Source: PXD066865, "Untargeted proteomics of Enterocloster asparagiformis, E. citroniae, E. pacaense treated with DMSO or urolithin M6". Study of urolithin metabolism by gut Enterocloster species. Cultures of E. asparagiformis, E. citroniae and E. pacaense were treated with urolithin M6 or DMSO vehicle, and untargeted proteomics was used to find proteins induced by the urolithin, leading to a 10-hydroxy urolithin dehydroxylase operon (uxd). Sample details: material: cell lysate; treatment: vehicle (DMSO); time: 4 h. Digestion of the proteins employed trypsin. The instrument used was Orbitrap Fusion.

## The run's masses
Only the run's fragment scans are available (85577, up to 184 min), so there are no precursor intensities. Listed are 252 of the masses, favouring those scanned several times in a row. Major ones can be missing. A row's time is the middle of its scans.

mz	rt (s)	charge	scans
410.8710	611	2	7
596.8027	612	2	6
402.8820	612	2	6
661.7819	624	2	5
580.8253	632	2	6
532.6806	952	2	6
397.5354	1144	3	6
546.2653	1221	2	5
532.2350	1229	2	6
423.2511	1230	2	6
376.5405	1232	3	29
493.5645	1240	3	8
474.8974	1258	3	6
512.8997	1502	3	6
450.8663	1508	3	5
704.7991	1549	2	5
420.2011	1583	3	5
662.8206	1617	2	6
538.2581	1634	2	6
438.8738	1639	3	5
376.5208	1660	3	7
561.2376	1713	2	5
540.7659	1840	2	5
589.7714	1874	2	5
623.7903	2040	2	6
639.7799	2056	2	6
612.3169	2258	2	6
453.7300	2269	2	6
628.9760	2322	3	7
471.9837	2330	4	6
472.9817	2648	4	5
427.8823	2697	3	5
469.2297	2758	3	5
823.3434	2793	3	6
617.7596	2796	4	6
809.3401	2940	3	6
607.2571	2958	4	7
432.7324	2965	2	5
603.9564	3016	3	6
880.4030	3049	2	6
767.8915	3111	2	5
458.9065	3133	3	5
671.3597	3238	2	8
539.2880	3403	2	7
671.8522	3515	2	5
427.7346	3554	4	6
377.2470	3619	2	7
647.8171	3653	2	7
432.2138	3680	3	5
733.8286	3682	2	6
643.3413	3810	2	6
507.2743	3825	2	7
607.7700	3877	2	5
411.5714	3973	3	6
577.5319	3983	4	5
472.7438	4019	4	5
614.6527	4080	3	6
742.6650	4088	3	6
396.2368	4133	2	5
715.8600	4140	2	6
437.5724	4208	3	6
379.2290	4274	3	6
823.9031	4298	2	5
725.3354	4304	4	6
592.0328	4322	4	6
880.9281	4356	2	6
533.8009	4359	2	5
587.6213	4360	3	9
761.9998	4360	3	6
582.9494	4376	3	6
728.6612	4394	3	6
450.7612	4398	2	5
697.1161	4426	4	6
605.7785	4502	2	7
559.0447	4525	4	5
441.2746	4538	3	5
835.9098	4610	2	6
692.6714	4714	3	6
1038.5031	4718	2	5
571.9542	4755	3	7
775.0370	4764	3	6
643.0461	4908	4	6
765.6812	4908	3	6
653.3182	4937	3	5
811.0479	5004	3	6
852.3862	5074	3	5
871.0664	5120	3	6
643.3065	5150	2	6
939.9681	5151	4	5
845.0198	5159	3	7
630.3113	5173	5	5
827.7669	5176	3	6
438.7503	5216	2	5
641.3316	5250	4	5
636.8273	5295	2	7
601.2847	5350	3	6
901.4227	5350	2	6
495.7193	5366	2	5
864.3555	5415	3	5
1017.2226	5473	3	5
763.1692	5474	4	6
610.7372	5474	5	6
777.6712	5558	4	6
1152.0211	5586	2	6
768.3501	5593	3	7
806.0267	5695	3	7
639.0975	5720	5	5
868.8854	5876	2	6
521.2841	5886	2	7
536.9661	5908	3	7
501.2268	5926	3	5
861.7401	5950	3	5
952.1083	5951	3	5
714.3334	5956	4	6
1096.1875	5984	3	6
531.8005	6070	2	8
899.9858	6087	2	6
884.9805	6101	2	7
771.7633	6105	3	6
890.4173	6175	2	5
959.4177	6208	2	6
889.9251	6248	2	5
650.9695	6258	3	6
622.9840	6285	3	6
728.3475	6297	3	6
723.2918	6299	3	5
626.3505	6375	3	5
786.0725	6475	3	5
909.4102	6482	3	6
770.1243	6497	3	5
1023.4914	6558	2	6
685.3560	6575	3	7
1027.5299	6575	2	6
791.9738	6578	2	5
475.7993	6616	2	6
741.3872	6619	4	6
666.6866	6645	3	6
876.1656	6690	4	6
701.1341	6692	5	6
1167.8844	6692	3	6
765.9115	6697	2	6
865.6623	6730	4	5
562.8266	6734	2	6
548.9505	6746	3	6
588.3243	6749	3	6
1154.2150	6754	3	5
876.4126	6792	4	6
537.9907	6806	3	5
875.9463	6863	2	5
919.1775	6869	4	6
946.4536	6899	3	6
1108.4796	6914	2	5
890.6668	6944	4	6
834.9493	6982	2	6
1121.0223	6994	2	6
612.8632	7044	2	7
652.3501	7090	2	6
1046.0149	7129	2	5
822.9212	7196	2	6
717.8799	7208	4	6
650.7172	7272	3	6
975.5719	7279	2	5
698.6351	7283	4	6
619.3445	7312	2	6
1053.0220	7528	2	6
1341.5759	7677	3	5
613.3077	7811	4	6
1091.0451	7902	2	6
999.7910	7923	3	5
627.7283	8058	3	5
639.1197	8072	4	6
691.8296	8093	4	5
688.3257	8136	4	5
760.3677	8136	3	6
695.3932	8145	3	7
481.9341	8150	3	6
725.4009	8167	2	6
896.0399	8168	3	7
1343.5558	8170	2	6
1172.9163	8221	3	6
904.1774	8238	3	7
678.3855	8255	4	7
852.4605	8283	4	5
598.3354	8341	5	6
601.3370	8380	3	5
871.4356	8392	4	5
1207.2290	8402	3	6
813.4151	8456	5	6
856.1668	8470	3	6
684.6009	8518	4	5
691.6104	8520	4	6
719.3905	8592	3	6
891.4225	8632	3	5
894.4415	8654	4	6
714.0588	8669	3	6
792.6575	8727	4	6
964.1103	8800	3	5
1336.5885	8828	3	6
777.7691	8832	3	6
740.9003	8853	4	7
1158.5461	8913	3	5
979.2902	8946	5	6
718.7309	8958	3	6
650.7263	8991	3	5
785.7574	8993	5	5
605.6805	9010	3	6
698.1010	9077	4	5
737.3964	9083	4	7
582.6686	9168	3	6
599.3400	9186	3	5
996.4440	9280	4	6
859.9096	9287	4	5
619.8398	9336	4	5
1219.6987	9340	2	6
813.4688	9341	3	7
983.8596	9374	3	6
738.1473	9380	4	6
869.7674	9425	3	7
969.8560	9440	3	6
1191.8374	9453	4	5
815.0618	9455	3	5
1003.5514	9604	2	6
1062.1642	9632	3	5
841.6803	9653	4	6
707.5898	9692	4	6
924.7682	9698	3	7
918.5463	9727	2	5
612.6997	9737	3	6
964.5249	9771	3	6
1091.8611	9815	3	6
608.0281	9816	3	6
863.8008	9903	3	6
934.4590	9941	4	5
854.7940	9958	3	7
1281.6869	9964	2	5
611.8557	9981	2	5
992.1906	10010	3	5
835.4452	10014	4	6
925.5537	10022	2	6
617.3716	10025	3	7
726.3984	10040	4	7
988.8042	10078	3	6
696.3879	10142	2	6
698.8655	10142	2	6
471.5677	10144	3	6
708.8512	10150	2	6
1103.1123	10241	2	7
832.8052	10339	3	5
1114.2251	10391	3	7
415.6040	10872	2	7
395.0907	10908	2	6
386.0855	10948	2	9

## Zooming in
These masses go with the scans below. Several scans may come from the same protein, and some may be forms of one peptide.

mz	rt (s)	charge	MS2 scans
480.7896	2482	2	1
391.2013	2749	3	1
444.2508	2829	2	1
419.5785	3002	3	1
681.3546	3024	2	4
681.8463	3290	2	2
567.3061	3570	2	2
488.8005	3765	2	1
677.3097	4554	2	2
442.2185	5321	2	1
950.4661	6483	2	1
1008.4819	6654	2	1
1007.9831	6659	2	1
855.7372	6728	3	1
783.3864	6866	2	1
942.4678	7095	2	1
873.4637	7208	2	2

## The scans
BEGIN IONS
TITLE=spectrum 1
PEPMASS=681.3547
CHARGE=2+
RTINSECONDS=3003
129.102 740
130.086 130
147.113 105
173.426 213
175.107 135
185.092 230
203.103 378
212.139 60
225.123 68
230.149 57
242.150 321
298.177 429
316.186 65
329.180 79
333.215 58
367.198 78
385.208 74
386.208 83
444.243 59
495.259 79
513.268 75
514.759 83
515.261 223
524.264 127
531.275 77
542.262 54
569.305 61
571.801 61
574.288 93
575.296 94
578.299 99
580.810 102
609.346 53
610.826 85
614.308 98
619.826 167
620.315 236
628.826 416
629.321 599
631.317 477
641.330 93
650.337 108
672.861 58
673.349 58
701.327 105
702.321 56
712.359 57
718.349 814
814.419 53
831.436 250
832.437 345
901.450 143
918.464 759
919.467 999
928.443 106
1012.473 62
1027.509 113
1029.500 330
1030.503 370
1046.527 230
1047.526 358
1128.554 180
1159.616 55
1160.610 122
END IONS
Ranking:
#1 TTIQSLSGGNQQK, probability 0.99
From: Ribose/galactose/methyl galactoside import ATP-binding protein (CLOSTASPAR_03033, C0D196, [Clostridium] asparagiforme)
Interpreted peaks:
147.113 → y1
574.288 → y5
631.317 → y6
718.349 → y7
831.436 → y8
918.464 → y9
1046.527 → y10
1159.616 → y11
203.103 → b2
316.186 → b3
444.243 → b4
531.275 → b5
129.102 → y1-H2O
130.086 → y1-NH3
386.208 → y3-NH3
701.327 → y7-NH3
814.419 → y8-NH3
901.450 → y9-NH3
1029.500 → y10-NH3
514.759 → y10-H2O^2
515.261 → y10-NH3^2
571.801 → y11-NH3^2
185.092 → b2-H2O
298.177 → b3-H2O
513.268 → b5-H2O
175.107 → a2
242.150 → internal IQ
329.180 → internal IQS
1030.503 → y10-NH3 13C

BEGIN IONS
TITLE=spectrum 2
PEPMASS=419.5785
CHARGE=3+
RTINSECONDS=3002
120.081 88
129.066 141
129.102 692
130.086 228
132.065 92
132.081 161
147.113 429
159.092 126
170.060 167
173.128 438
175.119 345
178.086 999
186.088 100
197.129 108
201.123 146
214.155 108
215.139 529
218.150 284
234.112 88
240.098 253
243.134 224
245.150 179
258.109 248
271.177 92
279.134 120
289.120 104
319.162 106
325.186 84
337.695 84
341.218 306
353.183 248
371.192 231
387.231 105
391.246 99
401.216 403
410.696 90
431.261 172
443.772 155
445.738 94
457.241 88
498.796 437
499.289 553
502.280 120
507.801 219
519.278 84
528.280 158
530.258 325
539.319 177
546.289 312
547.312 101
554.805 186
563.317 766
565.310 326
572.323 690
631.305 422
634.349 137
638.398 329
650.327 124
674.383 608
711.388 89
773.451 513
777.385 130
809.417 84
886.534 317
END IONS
Ranking:
#1 IEQLVKDNVAK, probability 0.99
From: Ribose/galactose/methyl galactoside import ATP-binding protein (CLOSTASPAR_03033, C0D196, [Clostridium] asparagiforme)
Interpreted peaks:
147.113 → y1
218.150 → y2
431.261 → y4
546.289 → y5
674.383 → y6
337.695 → y6^2
773.451 → y7
387.231 → y7^2
886.534 → y8
443.772 → y8^2
507.801 → y9^2
572.323 → y10^2
243.134 → b2
371.192 → b3
129.102 → y1-H2O
130.086 → y1-NH3
201.123 → y2-NH3
528.280 → y5-H2O
498.796 → y9-H2O^2
499.289 → y9-NH3^2
563.317 → y10-H2O^2
353.183 → b3-H2O
215.139 → a2
240.098 → internal EQ-H2O
258.109 → internal EQ
341.218 → internal QLV
457.241 → internal VKDN

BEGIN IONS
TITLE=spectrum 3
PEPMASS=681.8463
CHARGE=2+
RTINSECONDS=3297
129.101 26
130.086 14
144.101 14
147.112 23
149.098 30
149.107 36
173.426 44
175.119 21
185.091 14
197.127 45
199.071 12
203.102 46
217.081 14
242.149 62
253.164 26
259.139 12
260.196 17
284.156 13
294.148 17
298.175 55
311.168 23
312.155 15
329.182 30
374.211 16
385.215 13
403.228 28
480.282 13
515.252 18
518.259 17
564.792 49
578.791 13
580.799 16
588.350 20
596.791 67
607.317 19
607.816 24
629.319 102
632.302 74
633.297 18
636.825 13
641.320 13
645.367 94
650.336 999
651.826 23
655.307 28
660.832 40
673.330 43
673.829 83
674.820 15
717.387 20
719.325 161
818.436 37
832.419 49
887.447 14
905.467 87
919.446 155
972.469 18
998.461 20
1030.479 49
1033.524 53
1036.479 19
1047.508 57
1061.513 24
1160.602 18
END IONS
Relative to scan 1, this peptide measures about 0.98 Da heavier. The peaks in common include that scan's b2 and y1. Shifted by that mass: scan 1's y6 to 632.302, y7 to 719.325, y8 to 832.419, y9 to 919.446, y10 to 1047.508.
Ranking:
#1 TTIQSLSGGN[Deamidated]QQK, probability 0.98
From: Ribose/galactose/methyl galactoside import ATP-binding protein (CLOSTASPAR_03033, C0D196, [Clostridium] asparagiforme)
Interpreted peaks:
147.112 → y1
403.228 → y3
518.259 → y4
632.302 → y6
719.325 → y7
832.419 → y8
919.446 → y9
1047.508 → y10
1160.602 → y11
580.799 → y11^2
203.102 → b2
129.101 → y1-H2O
130.086 → y1-NH3
1030.479 → y10-NH3
515.252 → y10-H2O^2
185.091 → b2-H2O
298.175 → b3-H2O
673.330 → precursor-NH3^2
329.182 → internal IQS

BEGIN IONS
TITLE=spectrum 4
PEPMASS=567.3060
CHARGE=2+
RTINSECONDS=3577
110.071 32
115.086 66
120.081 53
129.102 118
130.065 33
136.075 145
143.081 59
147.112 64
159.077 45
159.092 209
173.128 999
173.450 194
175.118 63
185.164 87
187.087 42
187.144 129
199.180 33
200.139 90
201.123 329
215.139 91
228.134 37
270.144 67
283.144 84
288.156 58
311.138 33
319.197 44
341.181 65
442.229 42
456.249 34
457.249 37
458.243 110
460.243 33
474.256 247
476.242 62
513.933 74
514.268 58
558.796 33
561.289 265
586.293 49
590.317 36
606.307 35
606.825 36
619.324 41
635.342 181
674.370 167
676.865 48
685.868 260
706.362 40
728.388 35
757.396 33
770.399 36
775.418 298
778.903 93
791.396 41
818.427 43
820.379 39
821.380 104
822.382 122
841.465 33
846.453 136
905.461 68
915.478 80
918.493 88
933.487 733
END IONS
Ranking:
#1 SISATLSPTEK, probability 0.99
From: ribose-phosphate diphosphokinase (prs, C0D0R2, [Clostridium] asparagiforme)
Interpreted peaks:
147.112 → y1
474.256 → y4
561.289 → y5
674.370 → y6
775.418 → y7
846.453 → y8
933.487 → y9
201.123 → b2
288.156 → b3
460.243 → b5
757.396 → b8
129.102 → y1-H2O
456.249 → y4-H2O
915.478 → y9-H2O
458.243 → y9-H2O^2
270.144 → b3-H2O
341.181 → b4-H2O
442.229 → b5-H2O
173.128 → a2
558.796 → precursor-NH3^2
159.077 → internal SA
187.144 → internal TL-CO
215.139 → internal TL

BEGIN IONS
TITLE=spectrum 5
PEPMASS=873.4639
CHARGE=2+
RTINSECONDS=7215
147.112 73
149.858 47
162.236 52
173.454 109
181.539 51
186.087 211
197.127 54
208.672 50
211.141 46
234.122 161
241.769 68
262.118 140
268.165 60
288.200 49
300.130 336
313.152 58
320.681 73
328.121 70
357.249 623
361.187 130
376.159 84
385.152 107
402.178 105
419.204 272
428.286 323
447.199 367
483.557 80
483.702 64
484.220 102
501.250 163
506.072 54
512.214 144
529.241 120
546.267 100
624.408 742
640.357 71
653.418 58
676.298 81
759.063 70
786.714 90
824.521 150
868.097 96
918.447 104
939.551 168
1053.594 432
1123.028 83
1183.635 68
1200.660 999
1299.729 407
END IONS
Ranking:
#1 ANNFVFNDSLPVAPLK, probability 0.99
From: ribose-phosphate diphosphokinase (prs, C0D0R2, [Clostridium] asparagiforme)
Interpreted peaks:
147.112 → y1
357.249 → y3
428.286 → y4
624.408 → y6
824.521 → y8
939.551 → y9
1053.594 → y10
1200.660 → y11
1299.729 → y12
186.087 → b2
300.130 → b3
447.199 → b4
546.267 → b5
1183.635 → y11-NH3
529.241 → b5-NH3
419.204 → a4
197.127 → internal PV
234.122 → internal NF-CO
262.118 → internal NF
268.165 → internal PVA
361.187 → internal NFV
376.159 → internal NNF

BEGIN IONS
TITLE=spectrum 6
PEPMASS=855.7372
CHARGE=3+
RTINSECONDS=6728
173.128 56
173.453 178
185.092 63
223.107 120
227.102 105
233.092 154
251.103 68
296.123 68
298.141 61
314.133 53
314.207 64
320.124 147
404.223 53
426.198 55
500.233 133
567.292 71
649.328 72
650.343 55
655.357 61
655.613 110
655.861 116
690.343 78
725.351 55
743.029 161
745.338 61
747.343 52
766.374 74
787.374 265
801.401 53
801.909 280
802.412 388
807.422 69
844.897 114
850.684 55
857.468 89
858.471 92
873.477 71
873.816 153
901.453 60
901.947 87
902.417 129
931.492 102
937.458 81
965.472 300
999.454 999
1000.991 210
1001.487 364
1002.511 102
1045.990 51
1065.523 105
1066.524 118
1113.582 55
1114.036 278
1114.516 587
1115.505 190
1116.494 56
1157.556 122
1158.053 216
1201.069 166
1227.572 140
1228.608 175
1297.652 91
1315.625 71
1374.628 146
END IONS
Ranking: no confident match
Part of the spectrum fits: YSSPEAGAIADKFIDPDGYYTGAR, 3+, precursor 855.40. Ions: b2 251.103, y4 404.223, y5 567.292, y7 787.374, y9 999.454, y11 1227.572, y12 1374.628

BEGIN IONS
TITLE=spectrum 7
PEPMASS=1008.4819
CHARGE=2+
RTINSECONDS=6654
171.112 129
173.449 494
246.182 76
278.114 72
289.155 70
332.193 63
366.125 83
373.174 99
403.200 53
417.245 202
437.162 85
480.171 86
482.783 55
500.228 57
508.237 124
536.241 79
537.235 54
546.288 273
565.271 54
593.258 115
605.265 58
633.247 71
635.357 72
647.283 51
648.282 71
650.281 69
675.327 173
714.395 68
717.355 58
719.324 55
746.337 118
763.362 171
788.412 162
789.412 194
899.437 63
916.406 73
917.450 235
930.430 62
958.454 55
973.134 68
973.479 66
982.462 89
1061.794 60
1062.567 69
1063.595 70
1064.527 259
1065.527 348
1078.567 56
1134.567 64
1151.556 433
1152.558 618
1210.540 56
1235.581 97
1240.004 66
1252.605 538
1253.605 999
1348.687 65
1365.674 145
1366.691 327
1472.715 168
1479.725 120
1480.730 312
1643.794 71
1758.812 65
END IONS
Ranking:
#1 AVSDYNLTSFELEEGNVK isolated at M+1, probability 0.99
From: Biotin carboxyl carrier protein of acetyl-CoA carboxylase (accB, C0CVZ0, [Clostridium] asparagiforme)
Interpreted peaks:
246.182 → y2
417.245 → y4
546.288 → y5
675.327 → y6
788.412 → y7
917.450 → y8
1064.527 → y9
1151.556 → y10
1252.605 → y11
1365.674 → y12
1479.725 → y13
171.112 → b2
373.174 → b4
536.241 → b5
650.281 → b6
763.362 → b7
899.437 → y8-H2O
1235.581 → y11-NH3
633.247 → b6-NH3
746.337 → b7-NH3
1210.540 → b11-NH3
508.237 → a5
480.171 → internal SDYN
789.412 → y7 13C
1065.527 → y9 13C
1152.558 → y10 13C
1253.605 → y11 13C
1480.730 → y13 13C

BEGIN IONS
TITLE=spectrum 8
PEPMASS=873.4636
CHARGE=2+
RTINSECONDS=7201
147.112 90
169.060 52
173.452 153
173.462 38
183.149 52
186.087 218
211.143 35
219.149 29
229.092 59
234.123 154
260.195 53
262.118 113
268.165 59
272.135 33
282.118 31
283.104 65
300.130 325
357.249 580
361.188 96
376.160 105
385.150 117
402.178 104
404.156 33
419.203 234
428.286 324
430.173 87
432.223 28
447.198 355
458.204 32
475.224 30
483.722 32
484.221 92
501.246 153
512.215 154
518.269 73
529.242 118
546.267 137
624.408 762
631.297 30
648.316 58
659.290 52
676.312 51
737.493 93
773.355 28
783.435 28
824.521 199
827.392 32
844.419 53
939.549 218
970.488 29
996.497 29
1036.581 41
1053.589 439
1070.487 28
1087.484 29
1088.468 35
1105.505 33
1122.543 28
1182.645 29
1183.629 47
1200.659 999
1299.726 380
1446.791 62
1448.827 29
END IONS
Same precursor as scan 5 and at about the same time. Shared peaks include that scan's y3, y4, y6, y8, y9, y10, y11 and y12.
Ranking:
#1 ANNFVFNDSLPVAPLK, probability 0.99
From: ribose-phosphate diphosphokinase (prs, C0D0R2, [Clostridium] asparagiforme)
Interpreted peaks:
147.112 → y1
260.195 → y2
357.249 → y3
428.286 → y4
624.408 → y6
737.493 → y7
824.521 → y8
939.549 → y9
1053.589 → y10
1200.659 → y11
1299.726 → y12
1446.791 → y13
186.087 → b2
300.130 → b3
447.198 → b4
546.267 → b5
1182.645 → y11-H2O
1183.629 → y11-NH3
169.060 → b2-NH3
282.118 → b3-H2O
283.104 → b3-NH3
430.173 → b4-NH3
529.242 → b5-NH3
676.312 → b6-NH3
272.135 → a3
419.203 → a4
518.269 → a5
183.149 → internal LP-CO
211.143 → internal LP
229.092 → internal NN
234.123 → internal NF-CO
262.118 → internal NF
268.165 → internal PVA
361.188 → internal NFV
376.160 → internal NNF

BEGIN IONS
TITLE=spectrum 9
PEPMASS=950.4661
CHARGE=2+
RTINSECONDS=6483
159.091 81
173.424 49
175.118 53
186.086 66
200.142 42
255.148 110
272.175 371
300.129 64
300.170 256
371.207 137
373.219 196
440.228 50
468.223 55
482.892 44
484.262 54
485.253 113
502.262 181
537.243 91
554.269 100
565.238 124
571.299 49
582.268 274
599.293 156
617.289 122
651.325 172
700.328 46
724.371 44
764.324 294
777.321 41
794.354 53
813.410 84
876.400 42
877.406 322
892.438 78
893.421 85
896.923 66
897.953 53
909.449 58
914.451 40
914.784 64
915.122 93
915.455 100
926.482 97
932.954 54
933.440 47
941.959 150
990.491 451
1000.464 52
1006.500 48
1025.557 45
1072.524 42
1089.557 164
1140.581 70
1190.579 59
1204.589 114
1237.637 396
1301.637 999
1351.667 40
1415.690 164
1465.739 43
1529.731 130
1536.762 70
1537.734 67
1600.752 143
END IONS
Ranking:
#1 WLANNPDVLIM[Oxidation]DEPTR, probability 0.99
From: Ribose/galactose/methyl galactoside import ATP-binding protein (CLOSTASPAR_03033, C0D196, [Clostridium] asparagiforme)
Interpreted peaks:
175.118 → y1
373.219 → y3
502.262 → y4
617.289 → y5
764.324 → y6
877.406 → y7
990.491 → y8
1089.557 → y9
1204.589 → y10
1301.637 → y11
651.325 → y11^2
1415.690 → y12
1529.731 → y13
1600.752 → y14
300.170 → b2
371.207 → b3
485.253 → b4
599.293 → b5
700.328 → y6-CH4SO
813.410 → y7-CH4SO
1025.557 → y9-CH4SO
1072.524 → y9-NH3
1140.581 → y10-CH4SO
1237.637 → y11-CH4SO
1536.762 → y14-CH4SO
468.223 → b4-NH3
582.268 → b5-NH3
794.354 → b7-NH3
892.438 → b8-H2O
893.421 → b8-NH3
1006.500 → b9-NH3
272.175 → a2
571.299 → a5
941.959 → precursor-NH3^2
186.086 → internal AN
300.129 → internal ANN
159.091 → immonium W

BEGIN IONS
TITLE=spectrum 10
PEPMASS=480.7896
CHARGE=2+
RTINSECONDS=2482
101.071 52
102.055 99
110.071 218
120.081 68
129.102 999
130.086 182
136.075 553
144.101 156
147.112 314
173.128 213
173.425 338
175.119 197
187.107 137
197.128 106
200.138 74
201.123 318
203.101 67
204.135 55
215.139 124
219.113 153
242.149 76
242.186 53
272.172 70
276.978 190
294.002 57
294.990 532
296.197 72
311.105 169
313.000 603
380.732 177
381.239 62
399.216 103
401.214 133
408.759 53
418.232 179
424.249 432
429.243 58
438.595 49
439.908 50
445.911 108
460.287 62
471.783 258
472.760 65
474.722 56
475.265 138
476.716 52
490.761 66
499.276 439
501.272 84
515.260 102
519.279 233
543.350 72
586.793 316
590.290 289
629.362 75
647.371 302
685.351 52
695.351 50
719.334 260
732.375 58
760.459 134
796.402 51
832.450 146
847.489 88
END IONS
Ranking:
#1 LSIKTPSSK, probability 0.99
From: Ribose/galactose/methyl galactoside import ATP-binding protein (CLOSTASPAR_03033, C0D196, [Clostridium] asparagiforme)
Interpreted peaks:
147.112 → y1
418.232 → y4
519.279 → y5
647.371 → y6
760.459 → y7
380.732 → y7^2
847.489 → y8
424.249 → y8^2
201.123 → b2
543.350 → b5
129.102 → y1-H2O
130.086 → y1-NH3
501.272 → y5-H2O
629.362 → y6-H2O
296.197 → b3-H2O
173.128 → a2
471.783 → precursor-H2O^2

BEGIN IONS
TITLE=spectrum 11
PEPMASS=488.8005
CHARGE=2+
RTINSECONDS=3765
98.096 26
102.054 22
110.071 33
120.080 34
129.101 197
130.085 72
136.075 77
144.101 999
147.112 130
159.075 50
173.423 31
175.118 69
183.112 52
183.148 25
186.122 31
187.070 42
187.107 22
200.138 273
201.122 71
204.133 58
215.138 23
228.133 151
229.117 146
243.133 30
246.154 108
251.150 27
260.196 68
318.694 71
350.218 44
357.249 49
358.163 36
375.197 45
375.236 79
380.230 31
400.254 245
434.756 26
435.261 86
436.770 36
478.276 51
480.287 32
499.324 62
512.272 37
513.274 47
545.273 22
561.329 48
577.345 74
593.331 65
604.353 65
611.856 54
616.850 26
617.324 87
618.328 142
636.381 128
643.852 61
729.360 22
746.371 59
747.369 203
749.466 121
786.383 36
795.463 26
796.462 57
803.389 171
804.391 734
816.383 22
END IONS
Ranking:
#1 QVLPPPVAR, probability 0.30
From: Thiamine pyrophosphate enzyme, C-terminal TPP binding domain protein (CLOSTASPAR_01029, C0CVM6, [Clostridium] asparagiforme), if the peptide is right
Interpreted peaks:
175.118 → y1
246.154 → y2
636.381 → y6
318.694 → y6^2
749.466 → y7
375.236 → y7^2
228.133 → b2
200.138 → a2
480.287 → precursor-NH3^2

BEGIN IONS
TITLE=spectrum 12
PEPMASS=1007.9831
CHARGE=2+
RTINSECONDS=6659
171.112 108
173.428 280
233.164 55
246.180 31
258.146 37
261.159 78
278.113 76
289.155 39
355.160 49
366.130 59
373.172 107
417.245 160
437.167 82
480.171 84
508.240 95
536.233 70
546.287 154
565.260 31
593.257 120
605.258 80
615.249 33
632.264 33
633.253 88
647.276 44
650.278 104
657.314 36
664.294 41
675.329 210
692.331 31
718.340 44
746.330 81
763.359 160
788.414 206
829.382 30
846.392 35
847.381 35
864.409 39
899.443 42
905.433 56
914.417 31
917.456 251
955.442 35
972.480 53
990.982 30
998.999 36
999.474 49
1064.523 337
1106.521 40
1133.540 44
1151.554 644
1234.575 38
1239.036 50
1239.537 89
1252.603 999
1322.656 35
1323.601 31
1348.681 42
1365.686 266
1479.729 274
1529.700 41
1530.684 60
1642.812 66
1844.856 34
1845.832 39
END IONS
Ranking:
#1 AVSDYNLTSFELEEGNVK, probability 0.99
From: Biotin carboxyl carrier protein of acetyl-CoA carboxylase (accB, C0CVZ0, [Clostridium] asparagiforme)
Interpreted peaks:
246.180 → y2
417.245 → y4
546.287 → y5
675.329 → y6
788.414 → y7
917.456 → y8
1064.523 → y9
1151.554 → y10
1252.603 → y11
1365.686 → y12
1479.729 → y13
1844.856 → y16
171.112 → b2
258.146 → b3
373.172 → b4
536.233 → b5
650.278 → b6
763.359 → b7
864.409 → b8
657.314 → y6-H2O
899.443 → y8-H2O
1133.540 → y10-H2O
914.417 → y16-NH3^2
355.160 → b4-H2O
632.264 → b6-H2O
633.253 → b6-NH3
746.330 → b7-NH3
846.392 → b8-H2O
847.381 → b8-NH3
1323.601 → b12-NH3
508.240 → a5
999.474 → precursor-NH3^2
278.113 → internal YN
366.130 → internal SDY
480.171 → internal SDYN

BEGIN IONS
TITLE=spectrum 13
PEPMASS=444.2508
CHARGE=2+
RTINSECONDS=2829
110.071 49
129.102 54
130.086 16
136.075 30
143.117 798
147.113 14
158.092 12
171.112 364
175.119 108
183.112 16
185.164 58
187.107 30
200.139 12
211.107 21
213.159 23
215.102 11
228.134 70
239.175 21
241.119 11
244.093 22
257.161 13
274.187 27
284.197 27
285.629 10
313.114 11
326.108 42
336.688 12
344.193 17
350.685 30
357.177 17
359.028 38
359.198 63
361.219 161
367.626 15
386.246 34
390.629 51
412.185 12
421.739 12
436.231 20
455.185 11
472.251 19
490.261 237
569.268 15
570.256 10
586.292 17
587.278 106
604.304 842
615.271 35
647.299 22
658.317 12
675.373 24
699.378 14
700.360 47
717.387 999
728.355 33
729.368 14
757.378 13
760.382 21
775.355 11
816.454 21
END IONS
Ranking:
#1 AVINESVR, probability 0.99
From: ribose-phosphate diphosphokinase (prs, C0D0R2, [Clostridium] asparagiforme)
Interpreted peaks:
175.119 → y1
274.187 → y2
361.219 → y3
490.261 → y4
604.304 → y5
717.387 → y6
359.198 → y6^2
816.454 → y7
171.112 → b2
284.197 → b3
158.092 → y1-NH3
257.161 → y2-NH3
344.193 → y3-NH3
472.251 → y4-H2O
586.292 → y5-H2O
587.278 → y5-NH3
699.378 → y6-H2O
700.360 → y6-NH3
350.685 → y6-NH3^2
143.117 → a2
185.164 → internal VI-CO
187.107 → internal SV
200.139 → internal IN-CO
213.159 → internal VI
228.134 → internal IN
244.093 → internal NE
357.177 → internal INE

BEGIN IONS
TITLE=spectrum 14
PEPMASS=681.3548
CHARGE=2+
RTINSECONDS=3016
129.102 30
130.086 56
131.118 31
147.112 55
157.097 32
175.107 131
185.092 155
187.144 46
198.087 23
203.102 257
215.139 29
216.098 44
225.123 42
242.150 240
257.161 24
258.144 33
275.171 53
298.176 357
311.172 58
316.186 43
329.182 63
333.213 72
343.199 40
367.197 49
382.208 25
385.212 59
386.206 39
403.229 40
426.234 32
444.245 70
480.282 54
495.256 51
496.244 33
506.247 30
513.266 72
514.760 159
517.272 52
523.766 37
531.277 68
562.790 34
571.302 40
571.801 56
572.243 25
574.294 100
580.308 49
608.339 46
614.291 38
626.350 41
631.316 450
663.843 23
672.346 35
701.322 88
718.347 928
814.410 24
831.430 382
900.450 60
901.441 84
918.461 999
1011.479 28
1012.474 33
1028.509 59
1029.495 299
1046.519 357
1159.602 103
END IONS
Same precursor as scan 1 and at about the same time. The peaks in common include that scan's y1, y5, y6, y7, y8, y9, y10 and y11.
Ranking:
#1 TTIQSLSGGNQQK, probability 0.99
From: Ribose/galactose/methyl galactoside import ATP-binding protein (CLOSTASPAR_03033, C0D196, [Clostridium] asparagiforme)
Interpreted peaks:
147.112 → y1
275.171 → y2
403.229 → y3
517.272 → y4
574.294 → y5
631.316 → y6
718.347 → y7
831.430 → y8
918.461 → y9
1046.519 → y10
523.766 → y10^2
1159.602 → y11
580.308 → y11^2
203.102 → b2
316.186 → b3
444.245 → b4
531.277 → b5
129.102 → y1-H2O
130.086 → y1-NH3
257.161 → y2-H2O
258.144 → y2-NH3
386.206 → y3-NH3
614.291 → y6-NH3
701.322 → y7-NH3
814.410 → y8-NH3
900.450 → y9-H2O
901.441 → y9-NH3
1028.509 → y10-H2O
1029.495 → y10-NH3
514.760 → y10-H2O^2
571.302 → y11-H2O^2
185.092 → b2-H2O
298.176 → b3-H2O
426.234 → b4-H2O
513.266 → b5-H2O
626.350 → b6-H2O
175.107 → a2
672.346 → precursor-H2O^2
187.144 → internal TI-CO
198.087 → internal QS-H2O
215.139 → internal TI
216.098 → internal QS
242.150 → internal IQ
311.172 → internal IQS-H2O
329.182 → internal IQS
343.199 → internal TIQ
571.801 → y11-H2O^2 13C

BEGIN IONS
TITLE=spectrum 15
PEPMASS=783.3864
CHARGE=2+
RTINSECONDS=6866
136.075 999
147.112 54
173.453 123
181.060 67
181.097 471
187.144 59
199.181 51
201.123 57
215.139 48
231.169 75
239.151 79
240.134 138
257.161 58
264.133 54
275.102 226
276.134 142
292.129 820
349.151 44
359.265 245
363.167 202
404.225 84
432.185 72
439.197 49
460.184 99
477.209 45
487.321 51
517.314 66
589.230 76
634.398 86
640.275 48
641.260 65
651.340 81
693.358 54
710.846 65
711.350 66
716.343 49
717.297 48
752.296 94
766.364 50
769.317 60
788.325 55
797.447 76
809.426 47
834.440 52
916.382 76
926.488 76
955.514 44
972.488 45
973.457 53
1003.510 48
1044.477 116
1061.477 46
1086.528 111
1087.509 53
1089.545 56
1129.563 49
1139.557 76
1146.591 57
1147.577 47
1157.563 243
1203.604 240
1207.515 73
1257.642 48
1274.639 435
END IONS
Ranking:
#1 YQAGGYEYFQKLV, probability 0.99
From: ribose-phosphate diphosphokinase (prs, C0D0R2, [Clostridium] asparagiforme)
Interpreted peaks:
231.169 → y2
359.265 → y3
487.321 → y4
634.398 → y5
797.447 → y6
926.488 → y7
1089.545 → y8
1146.591 → y9
1203.604 → y10
1274.639 → y11
292.129 → b2
363.167 → b3
477.209 → b5
640.275 → b6
769.317 → b7
1207.515 → b10
1129.563 → y9-NH3
275.102 → b2-NH3
460.184 → b5-NH3
752.296 → b7-NH3
716.343 → b12-NH3^2
264.133 → a2
257.161 → internal QK
276.134 → internal FQ
349.151 → internal AGGY
439.197 → internal YFQ
517.314 → internal FQKL
136.075 → immonium Y

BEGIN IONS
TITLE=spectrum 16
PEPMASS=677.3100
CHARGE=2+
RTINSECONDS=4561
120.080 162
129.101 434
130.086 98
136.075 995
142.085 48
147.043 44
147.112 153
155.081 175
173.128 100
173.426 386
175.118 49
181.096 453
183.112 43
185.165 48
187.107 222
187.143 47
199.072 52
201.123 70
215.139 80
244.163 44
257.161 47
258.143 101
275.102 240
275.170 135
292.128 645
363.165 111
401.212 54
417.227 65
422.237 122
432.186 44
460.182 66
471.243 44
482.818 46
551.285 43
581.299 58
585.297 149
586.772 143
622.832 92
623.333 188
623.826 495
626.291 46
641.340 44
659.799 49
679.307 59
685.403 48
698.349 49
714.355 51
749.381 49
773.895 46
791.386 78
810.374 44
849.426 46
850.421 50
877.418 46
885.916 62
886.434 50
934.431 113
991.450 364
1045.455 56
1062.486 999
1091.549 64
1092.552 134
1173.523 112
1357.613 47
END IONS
Relative to scan 15, this peptide measures about 212.15 Da lighter. Recurring here: scan 15's b2 and b3. Moved by the same mass: that scan's y3 to 147.112 (y1 here), y4 to 275.170 (y2 here), y5 to 422.237 (y3 here), y6 to 585.297 (y4 here), y9 to 934.431 (y7 here).
Ranking:
#1 YQAGGYEYFQK, probability 0.99
From: ribose-phosphate diphosphokinase (prs, C0D0R2, [Clostridium] asparagiforme)
Interpreted peaks:
147.112 → y1
275.170 → y2
422.237 → y3
585.297 → y4
714.355 → y5
877.418 → y6
934.431 → y7
991.450 → y8
1062.486 → y9
292.128 → b2
363.165 → b3
129.101 → y1-H2O
130.086 → y1-NH3
257.161 → y2-H2O
258.143 → y2-NH3
1045.455 → y9-NH3
1173.523 → y10-NH3
586.772 → y10-H2O^2
275.102 → b2-NH3
460.182 → b5-NH3
120.080 → immonium F
136.075 → immonium Y

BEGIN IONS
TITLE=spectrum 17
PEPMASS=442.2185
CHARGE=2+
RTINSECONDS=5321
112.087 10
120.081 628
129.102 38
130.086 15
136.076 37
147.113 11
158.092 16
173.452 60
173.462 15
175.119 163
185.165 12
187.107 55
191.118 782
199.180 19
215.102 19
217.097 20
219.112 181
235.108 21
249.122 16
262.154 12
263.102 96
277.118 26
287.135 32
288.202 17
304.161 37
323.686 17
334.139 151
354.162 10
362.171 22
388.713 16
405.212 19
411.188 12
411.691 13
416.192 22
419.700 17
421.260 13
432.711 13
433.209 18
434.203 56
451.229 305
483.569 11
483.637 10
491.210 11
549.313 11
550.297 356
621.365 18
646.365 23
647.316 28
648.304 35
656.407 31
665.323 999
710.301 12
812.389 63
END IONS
Ranking:
#1 AFDVFER, probability 0.99
From: Thiamine pyrophosphate enzyme, C-terminal TPP binding domain protein (CLOSTASPAR_01029, C0CVM6, [Clostridium] asparagiforme)
Interpreted peaks:
175.119 → y1
304.161 → y2
451.229 → y3
550.297 → y4
665.323 → y5
812.389 → y6
219.112 → b2
334.139 → b3
433.209 → b4
158.092 → y1-NH3
287.135 → y2-NH3
434.203 → y3-NH3
647.316 → y5-H2O
648.304 → y5-NH3
191.118 → a2
405.212 → a4
187.107 → internal DV-CO
215.102 → internal DV
235.108 → internal FD-CO
249.122 → internal FE-CO
263.102 → internal FD
277.118 → internal FE
362.171 → internal FDV
491.210 → internal DVFE
112.087 → immonium R-NH3
120.081 → immonium F

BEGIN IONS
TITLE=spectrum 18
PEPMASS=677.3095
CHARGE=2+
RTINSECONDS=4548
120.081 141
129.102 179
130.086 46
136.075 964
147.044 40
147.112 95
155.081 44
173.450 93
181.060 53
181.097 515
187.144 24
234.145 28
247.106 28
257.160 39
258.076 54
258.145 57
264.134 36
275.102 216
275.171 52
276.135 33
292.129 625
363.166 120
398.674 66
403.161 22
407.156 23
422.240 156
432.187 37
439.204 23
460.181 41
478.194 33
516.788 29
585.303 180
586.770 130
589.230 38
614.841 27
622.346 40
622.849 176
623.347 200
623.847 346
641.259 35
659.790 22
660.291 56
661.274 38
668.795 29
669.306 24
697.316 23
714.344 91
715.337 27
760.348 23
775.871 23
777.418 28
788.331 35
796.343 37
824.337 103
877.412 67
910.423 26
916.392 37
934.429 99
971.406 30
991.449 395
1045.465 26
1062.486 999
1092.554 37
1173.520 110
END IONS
Same precursor as scan 16 and at about the same time. Shared peaks include that scan's y2, y3, y4, y5, y6, y7, y8 and y9.
Ranking:
#1 YQAGGYEYFQK, probability 0.99
From: ribose-phosphate diphosphokinase (prs, C0D0R2, [Clostridium] asparagiforme)
Interpreted peaks:
147.112 → y1
275.171 → y2
422.240 → y3
585.303 → y4
714.344 → y5
877.412 → y6
439.204 → y6^2
934.429 → y7
991.449 → y8
1062.486 → y9
292.129 → b2
363.166 → b3
129.102 → y1-H2O
130.086 → y1-NH3
257.160 → y2-H2O
258.145 → y2-NH3
697.316 → y5-NH3
1045.465 → y9-NH3
1173.520 → y10-NH3
586.770 → y10-H2O^2
275.102 → b2-NH3
403.161 → b4-NH3
460.181 → b5-NH3
264.134 → a2
668.795 → precursor-NH3^2
276.135 → internal FQ
407.156 → internal GGYE
120.081 → immonium F
136.075 → immonium Y

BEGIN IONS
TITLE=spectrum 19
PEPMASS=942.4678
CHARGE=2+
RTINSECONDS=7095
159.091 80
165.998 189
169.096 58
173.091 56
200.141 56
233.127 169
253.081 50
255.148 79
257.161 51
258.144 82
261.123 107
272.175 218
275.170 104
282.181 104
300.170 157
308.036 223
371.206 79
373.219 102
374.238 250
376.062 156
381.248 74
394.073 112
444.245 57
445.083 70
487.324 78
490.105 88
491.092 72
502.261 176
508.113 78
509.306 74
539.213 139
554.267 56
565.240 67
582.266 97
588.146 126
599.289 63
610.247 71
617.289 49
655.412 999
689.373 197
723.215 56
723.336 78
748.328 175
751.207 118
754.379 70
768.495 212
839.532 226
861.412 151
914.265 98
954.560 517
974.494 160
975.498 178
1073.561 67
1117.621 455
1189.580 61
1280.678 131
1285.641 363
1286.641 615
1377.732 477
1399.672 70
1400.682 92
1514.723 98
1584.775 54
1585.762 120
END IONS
Compared with scan 9, the neutral mass is about 16.00 Da lighter. Recurring here: that scan's b2, b3, b5, y3, y4 and y5. Shifted by that mass: scan 9's y6 to 748.328, y7 to 861.412, y8 to 974.494, y9 to 1073.561, y11 to 1285.641.
Ranking:
#1 WLANNPDVLIMDEPTR, probability 0.98
From: Ribose/galactose/methyl galactoside import ATP-binding protein (CLOSTASPAR_03033, C0D196, [Clostridium] asparagiforme)
Interpreted peaks:
373.219 → y3
502.261 → y4
617.289 → y5
748.328 → y6
861.412 → y7
974.494 → y8
1073.561 → y9
1285.641 → y11
1399.672 → y12
1584.775 → y14
300.170 → b2
371.206 → b3
599.289 → b5
582.266 → b5-NH3
272.175 → a2
159.091 → immonium W
975.498 → y8 13C
1400.682 → y12 13C

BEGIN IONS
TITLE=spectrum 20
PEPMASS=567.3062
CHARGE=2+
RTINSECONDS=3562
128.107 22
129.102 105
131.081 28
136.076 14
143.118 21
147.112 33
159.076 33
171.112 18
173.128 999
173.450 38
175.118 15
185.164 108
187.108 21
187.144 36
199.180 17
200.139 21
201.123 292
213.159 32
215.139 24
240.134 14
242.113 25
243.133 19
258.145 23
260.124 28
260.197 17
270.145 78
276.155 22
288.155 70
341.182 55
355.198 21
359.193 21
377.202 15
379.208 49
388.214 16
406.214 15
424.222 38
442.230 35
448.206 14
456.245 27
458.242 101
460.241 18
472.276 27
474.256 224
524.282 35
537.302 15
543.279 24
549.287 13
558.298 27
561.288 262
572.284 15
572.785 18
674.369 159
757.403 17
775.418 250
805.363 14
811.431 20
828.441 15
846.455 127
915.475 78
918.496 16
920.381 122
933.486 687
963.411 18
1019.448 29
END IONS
The same precursor as scan 4 and at about the same time. The peaks in common include that scan's b8, y1, y4, y5, y6, y7, y8 and y9.
Ranking:
#1 SISATLSPTEK, probability 0.99
From: ribose-phosphate diphosphokinase (prs, C0D0R2, [Clostridium] asparagiforme)
Interpreted peaks:
147.112 → y1
276.155 → y2
377.202 → y3
474.256 → y4
561.288 → y5
674.369 → y6
775.418 → y7
388.214 → y7^2
846.455 → y8
933.486 → y9
201.123 → b2
288.155 → b3
359.193 → b4
460.241 → b5
757.403 → b8
129.102 → y1-H2O
258.145 → y2-H2O
456.245 → y4-H2O
543.279 → y5-H2O
379.208 → y7-H2O^2
828.441 → y8-H2O
915.475 → y9-H2O
458.242 → y9-H2O^2
270.145 → b3-H2O
341.182 → b4-H2O
442.230 → b5-H2O
173.128 → a2
558.298 → precursor-H2O^2
131.081 → internal SA-CO
159.076 → internal SA
187.144 → internal TL-CO
215.139 → internal TL
242.113 → internal SAT-H2O
260.124 → internal SAT

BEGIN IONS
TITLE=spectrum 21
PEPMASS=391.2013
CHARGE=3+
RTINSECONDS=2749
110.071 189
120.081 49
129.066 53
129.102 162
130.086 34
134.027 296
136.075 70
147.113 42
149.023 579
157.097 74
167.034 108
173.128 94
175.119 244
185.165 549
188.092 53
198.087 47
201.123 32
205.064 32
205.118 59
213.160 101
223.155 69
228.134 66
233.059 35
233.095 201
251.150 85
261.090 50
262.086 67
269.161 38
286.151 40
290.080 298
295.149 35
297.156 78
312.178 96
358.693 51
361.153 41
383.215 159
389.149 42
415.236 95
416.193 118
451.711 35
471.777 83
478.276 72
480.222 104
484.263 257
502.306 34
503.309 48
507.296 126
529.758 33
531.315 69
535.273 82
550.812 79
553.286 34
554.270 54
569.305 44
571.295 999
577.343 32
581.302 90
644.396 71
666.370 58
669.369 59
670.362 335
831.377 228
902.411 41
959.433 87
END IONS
Ranking:
#1 IVGAC[+58.0055]VSTAHR, probability 0.90
From: ribose-phosphate diphosphokinase (prs, C0D0R2, [Clostridium] asparagiforme)
Interpreted peaks:
175.119 → y1
312.178 → y2
383.215 → y3
484.263 → y4
571.295 → y5
286.151 → y5^2
670.362 → y6
831.377 → y7
416.193 → y7^2
902.411 → y8
451.711 → y8^2
959.433 → y9
480.222 → y9^2
529.758 → y10^2
213.160 → b2
295.149 → y2-NH3
553.286 → y5-H2O
554.270 → y5-NH3
185.165 → a2
129.066 → internal GA
129.102 → internal VG-CO
157.097 → internal VG
205.064 → internal AC[+58.0055]-CO
228.134 → internal VGA
233.059 → internal AC[+58.0055]
233.095 → internal C[+58.0055]V-CO
261.090 → internal C[+58.0055]V
290.080 → internal GAC[+58.0055]
389.149 → internal VGAC[+58.0055]
110.071 → immonium H

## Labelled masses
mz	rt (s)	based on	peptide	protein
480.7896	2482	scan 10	LSIKTPSSK	Ribose/galactose/methyl galactoside import ATP-binding protein (C0D196)
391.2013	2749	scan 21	IVGAC[+58.0055]VSTAHR	prs
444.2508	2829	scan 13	AVINESVR	prs
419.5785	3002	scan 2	IEQLVKDNVAK	Ribose/galactose/methyl galactoside import ATP-binding protein (C0D196)
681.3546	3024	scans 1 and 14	TTIQSLSGGNQQK	Ribose/galactose/methyl galactoside import ATP-binding protein (C0D196)
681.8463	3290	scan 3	TTIQSLSGGN[Deamidated]QQK	Ribose/galactose/methyl galactoside import ATP-binding protein (C0D196)
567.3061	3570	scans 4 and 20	SISATLSPTEK	prs
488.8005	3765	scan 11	QVLPPPVAR (only a guess)	Thiamine pyrophosphate enzyme, C-terminal TPP binding domain protein (C0CVM6), if the peptide is right
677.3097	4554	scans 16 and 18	YQAGGYEYFQK	prs
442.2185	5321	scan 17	AFDVFER	Thiamine pyrophosphate enzyme, C-terminal TPP binding domain protein (C0CVM6)
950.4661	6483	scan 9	WLANNPDVLIM[Oxidation]DEPTR	Ribose/galactose/methyl galactoside import ATP-binding protein (C0D196)
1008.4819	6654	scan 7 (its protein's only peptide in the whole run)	AVSDYNLTSFELEEGNVK isolated at M+1	accB (rests on one peptide)
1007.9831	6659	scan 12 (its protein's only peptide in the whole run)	AVSDYNLTSFELEEGNVK	accB (rests on one peptide)
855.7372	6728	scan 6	unlabelled	-
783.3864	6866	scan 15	YQAGGYEYFQKLV	prs
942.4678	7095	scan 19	WLANNPDVLIMDEPTR	Ribose/galactose/methyl galactoside import ATP-binding protein (C0D196)
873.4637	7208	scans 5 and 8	ANNFVFNDSLPVAPLK	prs

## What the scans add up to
- Scans 1, 2, 3, 9, 10, 14 and 19: 4 peptides of Ribose/galactose/methyl galactoside import ATP-binding protein (CLOSTASPAR_03033, C0D196, [Clostridium] asparagiforme). These scans cover residues 310-342 and 348-363 of its 433 residues.
- Scans 4, 5, 8, 13, 15, 16, 18, 20 and 21: 6 peptides of ribose-phosphate diphosphokinase (prs, C0D0R2, [Clostridium] asparagiforme). These scans cover residues 21-36, 98-105, 143-153, 391-401 and 409-421 of its 421 residues.